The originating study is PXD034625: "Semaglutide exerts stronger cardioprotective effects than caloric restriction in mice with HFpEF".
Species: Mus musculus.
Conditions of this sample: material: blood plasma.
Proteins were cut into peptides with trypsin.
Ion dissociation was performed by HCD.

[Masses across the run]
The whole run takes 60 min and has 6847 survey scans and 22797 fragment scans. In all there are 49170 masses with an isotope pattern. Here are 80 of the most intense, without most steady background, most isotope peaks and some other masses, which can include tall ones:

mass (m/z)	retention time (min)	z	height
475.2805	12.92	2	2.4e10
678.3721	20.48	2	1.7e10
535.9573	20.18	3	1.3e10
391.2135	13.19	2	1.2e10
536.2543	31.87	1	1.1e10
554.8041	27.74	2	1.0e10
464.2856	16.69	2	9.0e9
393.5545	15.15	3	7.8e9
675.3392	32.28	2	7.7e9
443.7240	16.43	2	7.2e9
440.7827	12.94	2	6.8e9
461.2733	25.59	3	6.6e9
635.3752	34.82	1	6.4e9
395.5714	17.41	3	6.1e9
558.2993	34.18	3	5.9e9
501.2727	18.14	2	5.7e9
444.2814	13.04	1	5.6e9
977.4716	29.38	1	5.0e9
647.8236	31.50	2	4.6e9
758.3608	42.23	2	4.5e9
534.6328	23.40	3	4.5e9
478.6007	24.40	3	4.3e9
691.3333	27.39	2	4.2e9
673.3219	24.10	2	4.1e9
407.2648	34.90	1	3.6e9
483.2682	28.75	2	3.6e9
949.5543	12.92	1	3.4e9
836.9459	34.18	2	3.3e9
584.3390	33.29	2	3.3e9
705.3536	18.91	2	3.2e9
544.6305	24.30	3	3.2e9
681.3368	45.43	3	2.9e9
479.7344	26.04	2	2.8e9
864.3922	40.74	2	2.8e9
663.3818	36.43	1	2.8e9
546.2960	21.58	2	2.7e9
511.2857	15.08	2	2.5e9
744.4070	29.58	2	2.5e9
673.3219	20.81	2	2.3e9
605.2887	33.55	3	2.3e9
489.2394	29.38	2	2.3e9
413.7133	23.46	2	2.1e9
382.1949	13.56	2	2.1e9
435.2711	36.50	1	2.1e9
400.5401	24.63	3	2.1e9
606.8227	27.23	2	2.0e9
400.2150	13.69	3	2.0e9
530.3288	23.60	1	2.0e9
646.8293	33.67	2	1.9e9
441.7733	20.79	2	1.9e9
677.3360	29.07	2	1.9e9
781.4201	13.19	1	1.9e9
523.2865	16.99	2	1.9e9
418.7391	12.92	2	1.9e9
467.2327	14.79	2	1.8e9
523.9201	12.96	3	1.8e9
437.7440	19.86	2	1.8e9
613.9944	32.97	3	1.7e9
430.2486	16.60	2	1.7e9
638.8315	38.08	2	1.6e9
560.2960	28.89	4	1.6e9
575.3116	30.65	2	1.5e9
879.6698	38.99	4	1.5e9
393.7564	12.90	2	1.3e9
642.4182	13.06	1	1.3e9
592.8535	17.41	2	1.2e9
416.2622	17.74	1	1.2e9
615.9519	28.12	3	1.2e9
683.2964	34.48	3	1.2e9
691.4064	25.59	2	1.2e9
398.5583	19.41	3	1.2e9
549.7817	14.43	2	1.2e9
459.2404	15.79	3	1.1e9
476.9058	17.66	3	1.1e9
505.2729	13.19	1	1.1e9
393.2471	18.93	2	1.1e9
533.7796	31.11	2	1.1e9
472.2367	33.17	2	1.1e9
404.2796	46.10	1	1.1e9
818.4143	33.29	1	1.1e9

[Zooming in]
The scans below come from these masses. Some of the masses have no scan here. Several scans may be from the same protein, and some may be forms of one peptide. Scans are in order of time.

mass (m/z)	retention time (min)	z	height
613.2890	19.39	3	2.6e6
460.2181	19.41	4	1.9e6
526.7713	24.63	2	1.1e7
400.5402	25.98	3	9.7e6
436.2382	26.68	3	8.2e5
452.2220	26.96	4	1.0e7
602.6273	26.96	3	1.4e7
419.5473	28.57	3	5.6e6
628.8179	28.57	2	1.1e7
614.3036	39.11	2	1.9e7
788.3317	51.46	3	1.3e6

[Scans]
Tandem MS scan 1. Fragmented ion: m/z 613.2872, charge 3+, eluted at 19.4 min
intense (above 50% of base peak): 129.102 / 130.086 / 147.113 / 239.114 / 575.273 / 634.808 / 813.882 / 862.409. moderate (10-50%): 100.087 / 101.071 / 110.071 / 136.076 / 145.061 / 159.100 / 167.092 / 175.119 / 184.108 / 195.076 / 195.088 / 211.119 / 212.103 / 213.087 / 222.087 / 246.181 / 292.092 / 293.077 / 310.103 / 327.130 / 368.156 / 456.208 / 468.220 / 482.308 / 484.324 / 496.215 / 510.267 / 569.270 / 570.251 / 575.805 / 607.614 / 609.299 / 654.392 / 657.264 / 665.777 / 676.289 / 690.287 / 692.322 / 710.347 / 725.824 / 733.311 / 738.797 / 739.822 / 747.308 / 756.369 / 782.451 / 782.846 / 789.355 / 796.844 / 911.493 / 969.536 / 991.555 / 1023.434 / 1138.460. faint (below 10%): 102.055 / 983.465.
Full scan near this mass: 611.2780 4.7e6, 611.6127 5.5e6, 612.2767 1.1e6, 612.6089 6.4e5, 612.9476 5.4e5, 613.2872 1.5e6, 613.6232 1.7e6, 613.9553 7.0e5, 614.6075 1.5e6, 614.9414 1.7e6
Fragment ions: 147.113 [y1 +K], 246.181 [y2 +V], 983.465 [y7], 634.808 [y9++ +ER], 692.322 [y10++ +D], 756.369 [y11++ +K], 813.882 [y12++ +D], 862.409 [y13++ +P], 575.273 [y13+++], 212.103 [b2 +NP], 327.130 [b3 +D], 570.251 [b5 +KD], 665.777 [b10++], 747.308 [b11++ +Y], 796.844 [b12++ +V], 129.102 [y1-H2O], 130.086 [y1-NH3], 195.076 [b2-NH3], 310.103 [b3-NH3], 657.264 [b10-NH3++], 738.797 [b11-NH3++], 184.108 [a2], 607.614 [prec-NH3+++], 213.087 [internal PD], 456.208 [internal PDKD], 102.055 [immonium E], 136.076 [immonium Y]
Likeliest peptide: NPDKDERPW[Dioxidation]C[Carbamidomethyl]YVVK
Assignment confidence: 85%

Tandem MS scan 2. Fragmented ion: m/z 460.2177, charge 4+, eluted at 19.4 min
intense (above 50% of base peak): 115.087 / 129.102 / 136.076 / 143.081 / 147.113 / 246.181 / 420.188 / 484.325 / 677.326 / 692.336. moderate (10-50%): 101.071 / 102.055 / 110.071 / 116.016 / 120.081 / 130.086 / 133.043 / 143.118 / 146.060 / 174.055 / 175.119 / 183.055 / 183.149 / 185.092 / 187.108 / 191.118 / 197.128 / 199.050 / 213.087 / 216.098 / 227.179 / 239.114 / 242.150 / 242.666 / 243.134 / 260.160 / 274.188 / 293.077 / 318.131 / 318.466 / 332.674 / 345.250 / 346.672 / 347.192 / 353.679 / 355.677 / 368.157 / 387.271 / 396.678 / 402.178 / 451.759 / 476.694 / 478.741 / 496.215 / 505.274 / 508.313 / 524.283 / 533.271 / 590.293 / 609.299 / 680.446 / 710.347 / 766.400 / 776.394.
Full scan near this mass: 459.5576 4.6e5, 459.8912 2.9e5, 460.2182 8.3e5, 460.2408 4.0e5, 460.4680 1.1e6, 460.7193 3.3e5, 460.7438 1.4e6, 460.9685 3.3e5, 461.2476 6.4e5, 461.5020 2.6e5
Fragment ions: 147.113 [y1 +K], 246.181 [y2 +V], 345.250 [y3 +V], 508.313 [y4 +Y], 129.102 [y1-H2O], 130.086 [y1-NH3], 102.055 [immonium E], 133.043 [immonium C(cam)], 136.076 [immonium Y]
Likeliest peptide: NPDKDERPW[Dioxidation]C[Carbamidomethyl]YVVK
Assignment confidence: 35%

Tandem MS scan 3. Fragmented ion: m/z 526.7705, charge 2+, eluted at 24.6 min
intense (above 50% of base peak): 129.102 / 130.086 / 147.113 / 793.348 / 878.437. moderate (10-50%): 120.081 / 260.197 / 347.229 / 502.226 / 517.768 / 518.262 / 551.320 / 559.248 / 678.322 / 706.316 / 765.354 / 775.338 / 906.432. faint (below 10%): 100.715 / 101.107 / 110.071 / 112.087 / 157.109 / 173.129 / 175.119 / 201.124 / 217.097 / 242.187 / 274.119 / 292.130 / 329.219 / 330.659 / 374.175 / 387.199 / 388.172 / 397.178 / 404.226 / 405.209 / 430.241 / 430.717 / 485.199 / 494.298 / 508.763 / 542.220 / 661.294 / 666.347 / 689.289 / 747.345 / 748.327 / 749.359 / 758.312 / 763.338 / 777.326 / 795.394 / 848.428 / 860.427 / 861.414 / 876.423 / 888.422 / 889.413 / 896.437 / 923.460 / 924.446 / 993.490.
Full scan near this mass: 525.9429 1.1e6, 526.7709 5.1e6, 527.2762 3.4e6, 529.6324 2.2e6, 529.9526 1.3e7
Fragment ions: 147.113 [y1 +K], 260.197 [y2 +L], 347.229 [y3 +S], 494.298 [y4 +F], 551.320 [y5 +G], 666.347 [y6 +D], 795.394 [y7 +E], 896.437 [y8 +T], 387.199 [b3 +RTE], 502.226 [b4 +D], 559.248 [b5 +G], 706.316 [b6 +F], 793.348 [b7 +S], 397.178 [b7++], 906.432 [b8 +L], 129.102 [y1-H2O], 130.086 [y1-NH3], 242.187 [y2-H2O], 329.219 [y3-H2O], 485.199 [b4-NH3], 542.220 [b5-NH3], 689.289 [b6-NH3], 775.338 [b7-H2O], 388.172 [b7-H2O++], 888.422 [b8-H2O], 889.413 [b8-NH3], 678.322 [a6], 765.354 [a7], 878.437 [a8], 517.768 [prec-H2O++], 518.262 [prec-NH3++], 173.129 [internal SL-CO], 201.124 [internal SL], 274.119 [internal GFS-H2O], 292.130 [internal GFS], 101.107 [immonium K], 112.087 [immonium R-NH3], 120.081 [immonium F]
Likeliest peptide: RTEDGFSLK
Assignment confidence: 99%

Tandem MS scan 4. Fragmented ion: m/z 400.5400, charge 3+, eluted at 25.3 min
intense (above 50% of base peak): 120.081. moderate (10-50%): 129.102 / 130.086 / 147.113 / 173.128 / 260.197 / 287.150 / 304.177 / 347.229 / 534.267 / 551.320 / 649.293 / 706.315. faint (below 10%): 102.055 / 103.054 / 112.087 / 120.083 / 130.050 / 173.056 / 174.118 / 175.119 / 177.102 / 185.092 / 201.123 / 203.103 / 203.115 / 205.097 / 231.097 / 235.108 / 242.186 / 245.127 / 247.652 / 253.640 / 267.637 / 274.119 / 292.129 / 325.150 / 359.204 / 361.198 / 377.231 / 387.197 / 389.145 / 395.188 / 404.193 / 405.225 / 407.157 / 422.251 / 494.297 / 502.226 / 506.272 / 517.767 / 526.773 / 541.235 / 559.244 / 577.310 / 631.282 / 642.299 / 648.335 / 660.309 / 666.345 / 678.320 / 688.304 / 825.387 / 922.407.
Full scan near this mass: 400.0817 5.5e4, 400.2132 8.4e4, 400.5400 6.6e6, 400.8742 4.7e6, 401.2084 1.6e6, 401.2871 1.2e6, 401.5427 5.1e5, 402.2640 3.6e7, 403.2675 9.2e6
Relative to scan 3, the neutral mass is about 147.07 Da heavier. The peaks in common include that scan's y1, y2, y3, y4, y5 and y6. Shifted by that mass: that scan's b3 to 534.267 (b4 here), b4 to 649.293 (b5 here), b5 to 706.315 (b6 here).
Fragment ions: 147.113 [y1 +K], 260.197 [y2 +L], 347.229 [y3 +S], 174.118 [y3++], 494.297 [y4 +F], 247.652 [y4++], 551.320 [y5 +G], 666.345 [y6 +D], 526.773 [y9++ +RTE], 304.177 [b2 +FR], 405.225 [b3 +T], 203.115 [b3++], 534.267 [b4 +E], 267.637 [b4++], 649.293 [b5 +D], 325.150 [b5++], 706.315 [b6 +G], 129.102 [y1-H2O], 130.086 [y1-NH3], 242.186 [y2-H2O], 648.335 [y6-H2O], 517.767 [y9-H2O++], 287.150 [b2-NH3], 631.282 [b5-H2O], 688.304 [b6-H2O], 922.407 [b8-H2O], 377.231 [a3], 506.272 [a4], 678.320 [a6], 173.056 [internal DG], 173.128 [internal SL-CO], 177.102 [internal GF-CO], 201.123 [internal SL], 203.103 [internal TE-CO], 205.097 [internal GF], 231.097 [internal TE], 235.108 [internal FS], 274.119 [internal GFS-H2O], 292.129 [internal GFS], 387.197 [internal RTE], 407.157 [internal DGFS], 502.226 [internal RTED], 102.055 [immonium E], 112.087 [immonium R-NH3], 120.081 [immonium F]
Likeliest peptide: FRTEDGFSLK
Assignment confidence: 99%

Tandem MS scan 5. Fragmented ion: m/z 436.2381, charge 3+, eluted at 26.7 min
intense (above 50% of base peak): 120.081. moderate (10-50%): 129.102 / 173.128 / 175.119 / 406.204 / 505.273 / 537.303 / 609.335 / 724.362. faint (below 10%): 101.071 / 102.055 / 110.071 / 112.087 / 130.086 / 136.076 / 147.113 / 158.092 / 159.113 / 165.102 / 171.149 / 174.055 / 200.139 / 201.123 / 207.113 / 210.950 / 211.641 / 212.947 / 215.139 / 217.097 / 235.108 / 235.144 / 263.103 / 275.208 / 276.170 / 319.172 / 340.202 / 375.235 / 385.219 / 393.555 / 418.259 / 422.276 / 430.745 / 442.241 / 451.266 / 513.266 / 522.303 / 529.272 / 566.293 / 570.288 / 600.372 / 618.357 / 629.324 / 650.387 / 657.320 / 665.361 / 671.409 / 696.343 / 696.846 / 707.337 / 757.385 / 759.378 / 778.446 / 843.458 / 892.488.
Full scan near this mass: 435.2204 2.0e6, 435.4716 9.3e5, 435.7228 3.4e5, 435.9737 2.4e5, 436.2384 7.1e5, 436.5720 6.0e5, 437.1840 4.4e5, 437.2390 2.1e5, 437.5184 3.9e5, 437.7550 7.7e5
Fragment ions: 147.113 [y1 +K], 275.208 [y2 +K], 422.276 [y3 +F], 211.641 [y3++], 665.361 [y5 +EN], 778.446 [y6 +L], 892.488 [y7 +N], 129.102 [y1-H2O], 130.086 [y1-NH3], 537.303 [y9-NH3++], 102.055 [a1], 120.081 [immonium F]
Likeliest peptide: ESVVNLENFKK
Assignment confidence: 99%

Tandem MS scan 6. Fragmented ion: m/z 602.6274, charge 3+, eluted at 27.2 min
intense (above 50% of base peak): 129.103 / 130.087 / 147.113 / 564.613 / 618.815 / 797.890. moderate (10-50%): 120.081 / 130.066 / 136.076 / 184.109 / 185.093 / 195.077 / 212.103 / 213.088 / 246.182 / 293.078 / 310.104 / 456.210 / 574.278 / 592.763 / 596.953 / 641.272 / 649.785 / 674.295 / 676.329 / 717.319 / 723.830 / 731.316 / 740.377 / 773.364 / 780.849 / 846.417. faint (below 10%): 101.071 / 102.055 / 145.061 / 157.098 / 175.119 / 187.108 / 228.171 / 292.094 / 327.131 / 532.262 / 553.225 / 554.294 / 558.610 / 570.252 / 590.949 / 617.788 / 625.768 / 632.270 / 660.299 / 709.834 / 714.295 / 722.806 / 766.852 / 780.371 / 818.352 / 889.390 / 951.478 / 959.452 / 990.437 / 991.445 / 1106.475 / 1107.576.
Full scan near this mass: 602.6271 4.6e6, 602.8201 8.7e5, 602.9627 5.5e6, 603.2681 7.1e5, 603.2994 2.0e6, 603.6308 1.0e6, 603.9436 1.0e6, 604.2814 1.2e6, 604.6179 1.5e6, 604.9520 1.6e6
Compared with scan 1, the neutral mass is about 31.98 Da lighter. The peaks in common include scan 1's b2, b3, b5, y1 and y2. Moved by the same mass, divided by the ion's charge: scan 1's b10++ to 649.785, b11++ to 731.316, b12++ to 780.849, y7 to 951.478, y9++ to 618.815.
Fragment ions: 147.113 [y1 +K], 246.182 [y2 +V], 951.478 [y7], 1107.576 [y8 +R], 554.294 [y8++], 618.815 [y9++ +E], 676.329 [y10++ +D], 740.377 [y11++ +K], 797.890 [y12++ +D], 532.262 [y12+++], 846.417 [y13++ +P], 564.613 [y13+++], 212.103 [b2 +NP], 327.131 [b3 +D], 570.252 [b5 +KD], 649.785 [b10++], 731.316 [b11++ +Y], 780.849 [b12++ +V], 129.103 [y1-H2O], 130.087 [y1-NH3], 228.171 [y2-H2O], 195.077 [b2-NH3], 310.104 [b3-NH3], 553.225 [b5-NH3], 641.272 [b10-NH3++], 722.806 [b11-NH3++], 184.109 [a2], 596.953 [prec-NH3+++], 185.093 [internal PD-CO], 213.088 [internal PD], 456.210 [internal PDKD], 102.055 [immonium E], 136.076 [immonium Y]
Likeliest peptide: NPDKDERPWC[Carbamidomethyl]YVVK
Assignment confidence: 99%

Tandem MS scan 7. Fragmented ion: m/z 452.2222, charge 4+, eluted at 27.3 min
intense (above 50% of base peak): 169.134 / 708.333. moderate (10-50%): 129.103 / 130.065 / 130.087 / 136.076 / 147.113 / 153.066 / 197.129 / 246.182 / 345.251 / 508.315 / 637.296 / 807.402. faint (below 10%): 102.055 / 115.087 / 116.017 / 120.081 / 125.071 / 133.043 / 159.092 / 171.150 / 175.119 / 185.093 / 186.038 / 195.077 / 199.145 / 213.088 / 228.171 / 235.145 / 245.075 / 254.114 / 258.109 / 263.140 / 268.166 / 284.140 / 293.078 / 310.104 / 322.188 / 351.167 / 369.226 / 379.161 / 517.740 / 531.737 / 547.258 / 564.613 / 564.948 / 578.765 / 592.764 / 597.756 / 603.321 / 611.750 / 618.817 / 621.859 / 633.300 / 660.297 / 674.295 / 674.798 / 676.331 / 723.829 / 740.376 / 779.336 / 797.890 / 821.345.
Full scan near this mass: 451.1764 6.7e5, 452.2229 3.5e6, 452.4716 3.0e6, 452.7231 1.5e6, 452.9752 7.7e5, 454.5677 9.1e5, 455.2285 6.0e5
The same neutral mass as scan 6, at another charge and at about the same time. The peaks in common include that scan's y1, y2, y9++, y10++, y11++, y12++ and y13+++.
Fragment ions: 147.113 [y1 +K], 246.182 [y2 +V], 345.251 [y3 +V], 508.315 [y4 +Y], 618.817 [y9++], 676.331 [y10++ +D], 740.376 [y11++ +K], 797.890 [y12++ +D], 564.613 [y13+++ +P], 129.103 [y1-H2O], 130.087 [y1-NH3], 228.171 [y2-H2O], 195.077 [b2-NH3], 310.104 [b3-NH3], 102.055 [immonium E], 133.043 [immonium C(cam)], 136.076 [immonium Y], 159.092 [immonium W], 564.948 [y13+++ isotope]
Likeliest peptide: NPDKDERPWC[Carbamidomethyl]YVVK
Assignment confidence: 99%

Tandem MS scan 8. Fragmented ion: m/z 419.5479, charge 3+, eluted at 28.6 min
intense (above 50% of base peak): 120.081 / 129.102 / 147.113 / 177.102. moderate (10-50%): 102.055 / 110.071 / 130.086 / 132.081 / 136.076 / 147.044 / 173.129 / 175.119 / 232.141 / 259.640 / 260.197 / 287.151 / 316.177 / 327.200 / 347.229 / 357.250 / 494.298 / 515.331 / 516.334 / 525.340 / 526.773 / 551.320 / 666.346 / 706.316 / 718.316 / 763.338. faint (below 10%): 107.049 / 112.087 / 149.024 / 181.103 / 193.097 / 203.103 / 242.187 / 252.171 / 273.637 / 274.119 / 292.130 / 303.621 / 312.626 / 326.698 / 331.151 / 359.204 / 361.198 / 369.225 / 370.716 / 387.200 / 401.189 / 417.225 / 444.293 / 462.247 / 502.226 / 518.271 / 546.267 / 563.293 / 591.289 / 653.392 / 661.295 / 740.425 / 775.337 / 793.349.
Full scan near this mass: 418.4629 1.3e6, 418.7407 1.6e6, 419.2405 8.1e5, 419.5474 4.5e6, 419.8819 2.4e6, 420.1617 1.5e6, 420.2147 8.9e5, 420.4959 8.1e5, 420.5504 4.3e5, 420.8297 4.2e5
Against scan 4, the neutral mass is about 57.02 Da heavier. Recurring here: scan 4's y1, y2, y3, y4, y5, y6 and y9++. Moved by the same mass: scan 4's b2 to 361.198, b3 to 462.247, b4 to 591.289, b5 to 706.316, b6 to 763.338.
Fragment ions: 147.113 [y1 +K], 260.197 [y2 +L], 347.229 [y3 +S], 494.298 [y4 +F], 551.320 [y5 +G], 666.346 [y6 +D], 526.773 [y9++ +RTE], 361.198 [b2 +[Carbamidomethyl]-FR], 181.103 [b2++], 462.247 [b3 +T], 591.289 [b4 +E], 706.316 [b5 +D], 763.338 [b6 +G], 129.102 [y1-H2O], 130.086 [y1-NH3], 242.187 [y2-H2O], 177.102 [a1], 563.293 [a4], 274.119 [internal GFS-H2O], 292.130 [internal GFS], 387.200 [internal RTE], 502.226 [internal RTED], 102.055 [immonium E], 112.087 [immonium R-NH3], 120.081 [immonium F]
Likeliest peptide: [Carbamidomethyl]-FRTEDGFSLK
Assignment confidence: 85%

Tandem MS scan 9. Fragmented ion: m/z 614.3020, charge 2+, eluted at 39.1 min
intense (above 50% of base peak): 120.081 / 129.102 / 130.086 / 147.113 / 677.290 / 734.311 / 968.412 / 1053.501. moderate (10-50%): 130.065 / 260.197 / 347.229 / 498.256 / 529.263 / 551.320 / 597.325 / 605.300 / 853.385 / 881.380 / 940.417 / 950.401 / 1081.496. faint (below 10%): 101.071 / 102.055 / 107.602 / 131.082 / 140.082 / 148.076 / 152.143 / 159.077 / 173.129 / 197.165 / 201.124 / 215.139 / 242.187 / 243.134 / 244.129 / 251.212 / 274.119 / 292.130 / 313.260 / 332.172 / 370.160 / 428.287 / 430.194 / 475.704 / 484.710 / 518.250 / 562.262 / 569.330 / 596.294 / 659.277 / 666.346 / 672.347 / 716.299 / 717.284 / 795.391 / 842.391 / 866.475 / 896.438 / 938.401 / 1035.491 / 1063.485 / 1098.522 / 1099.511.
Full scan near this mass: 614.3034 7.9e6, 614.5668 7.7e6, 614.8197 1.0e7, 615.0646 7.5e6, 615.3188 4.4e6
Relative to scan 4, the neutral mass is about 27.99 Da heavier. The peaks in common include that scan's y1, y2, y3, y5 and y6. Moved by the same mass: scan 4's b2 to 332.172, b4 to 562.262, b5 to 677.290, b6 to 734.311.
Fragment ions: 147.113 [y1 +K], 260.197 [y2 +L], 347.229 [y3 +S], 551.320 [y5 +GF], 666.346 [y6 +D], 795.391 [y7 +E], 896.438 [y8 +T], 332.172 [b2 +[Formyl]-FR], 562.262 [b4 +TE], 677.290 [b5 +D], 734.311 [b6 +G], 881.380 [b7 +F], 968.412 [b8 +S], 484.710 [b8++], 1081.496 [b9 +L], 129.102 [y1-H2O], 130.086 [y1-NH3], 242.187 [y2-H2O], 659.277 [b5-H2O], 716.299 [b6-H2O], 717.284 [b6-NH3], 950.401 [b8-H2O], 475.704 [b8-H2O++], 1063.485 [b9-H2O], 148.076 [a1], 853.385 [a7], 940.417 [a8], 1053.501 [a9], 605.300 [prec-H2O++], 173.129 [internal SL-CO], 201.124 [internal SL], 274.119 [internal GFS-H2O], 292.130 [internal GFS], 102.055 [immonium E], 120.081 [immonium F]
Likeliest peptide: [Formyl]-FRTEDGFSLK
Assignment confidence: 85%

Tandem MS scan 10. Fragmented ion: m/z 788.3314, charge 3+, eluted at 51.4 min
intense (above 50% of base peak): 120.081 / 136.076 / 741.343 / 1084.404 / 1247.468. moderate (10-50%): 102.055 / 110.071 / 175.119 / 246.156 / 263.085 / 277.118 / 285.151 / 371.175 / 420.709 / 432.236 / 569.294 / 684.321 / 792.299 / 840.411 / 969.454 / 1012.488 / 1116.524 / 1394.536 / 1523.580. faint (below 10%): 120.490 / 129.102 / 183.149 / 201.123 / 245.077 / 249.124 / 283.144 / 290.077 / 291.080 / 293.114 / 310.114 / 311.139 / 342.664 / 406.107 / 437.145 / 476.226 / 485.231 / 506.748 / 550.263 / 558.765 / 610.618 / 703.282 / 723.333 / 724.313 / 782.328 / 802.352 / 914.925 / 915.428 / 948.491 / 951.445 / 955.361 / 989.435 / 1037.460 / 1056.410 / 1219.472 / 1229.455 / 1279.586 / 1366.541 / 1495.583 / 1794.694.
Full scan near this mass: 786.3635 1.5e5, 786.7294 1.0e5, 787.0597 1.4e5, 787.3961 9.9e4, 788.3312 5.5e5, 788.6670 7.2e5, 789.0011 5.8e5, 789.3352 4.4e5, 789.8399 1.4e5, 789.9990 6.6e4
Fragment ions: 175.119 [y1 +R], 246.156 [y2 +A], 432.236 [y3 +W], 569.294 [y4 +H], 285.151 [y4++], 684.321 [y5 +D], 342.664 [y5++], 741.343 [y6 +G], 371.175 [y6++], 840.411 [y7 +V], 420.709 [y7++], 969.454 [y8 +E], 485.231 [y8++], 1116.524 [y9 +F], 558.765 [y9++], 1279.586 [y10 +Y], 914.925 [y14++], 291.080 [b2 +C[Pyro-carbamidomethyl]F], 406.107 [b3 +D], 792.299 [b6 +ETR], 955.361 [b7 +Y], 1084.404 [b8 +E], 1247.468 [b9 +Y], 1394.536 [b10 +F], 1523.580 [b11 +E], 1794.694 [b14 +VGD], 723.333 [y6-H2O], 724.313 [y6-NH3], 951.445 [y8-H2O], 476.226 [y8-H2O++], 1229.455 [b9-H2O], 263.085 [a2], 1056.410 [a8], 1219.472 [a9], 1366.541 [a10], 1495.583 [a11], 782.328 [prec-H2O+++], 245.077 [internal DE], 249.124 [internal FE-CO], 277.118 [internal FE], 283.144 [internal YF-CO], 293.114 [internal YE], 310.114 [internal GDH], 311.139 [internal YF], 550.263 [internal ETRY], 102.055 [immonium E], 110.071 [immonium H], 120.081 [immonium F], 136.076 [immonium Y], 915.428 [y14++ isotope]
Likeliest peptide: C[Pyro-carbamidomethyl]FDETRYEYFEVGDHWAR
Assignment confidence: 75%

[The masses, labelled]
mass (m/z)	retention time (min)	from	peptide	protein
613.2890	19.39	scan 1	NPDKDERPW[Dioxidation]C[Carbamidomethyl]YVVK	Hgfac
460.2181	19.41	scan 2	NPDKDERPW[Dioxidation]C[Carbamidomethyl]YVVK (only a guess)	Hgfac, if the peptide is right
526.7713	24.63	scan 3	RTEDGFSLK	Serpinc1
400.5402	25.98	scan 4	FRTEDGFSLK	Serpinc1
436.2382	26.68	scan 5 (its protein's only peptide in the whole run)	ESVVNLENFKK	Dapk2 (rests on one peptide)
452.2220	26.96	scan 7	NPDKDERPWC[Carbamidomethyl]YVVK	Hgfac
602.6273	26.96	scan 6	NPDKDERPWC[Carbamidomethyl]YVVK	Hgfac
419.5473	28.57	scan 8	[Carbamidomethyl]-FRTEDGFSLK	Serpinc1
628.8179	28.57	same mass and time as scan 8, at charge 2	[Carbamidomethyl]-FRTEDGFSLK	Serpinc1
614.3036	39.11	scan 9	[Formyl]-FRTEDGFSLK	Serpinc1
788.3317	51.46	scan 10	C[Pyro-carbamidomethyl]FDETRYEYFEVGDHWAR (uncertain)	Hgfac, if the peptide is right

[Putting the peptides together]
- Scans 3, 4, 8 and 9: 2 peptides of Antithrombin-III (Serpinc1, P32261). These scans cover residues 356-365 of its 465 residues.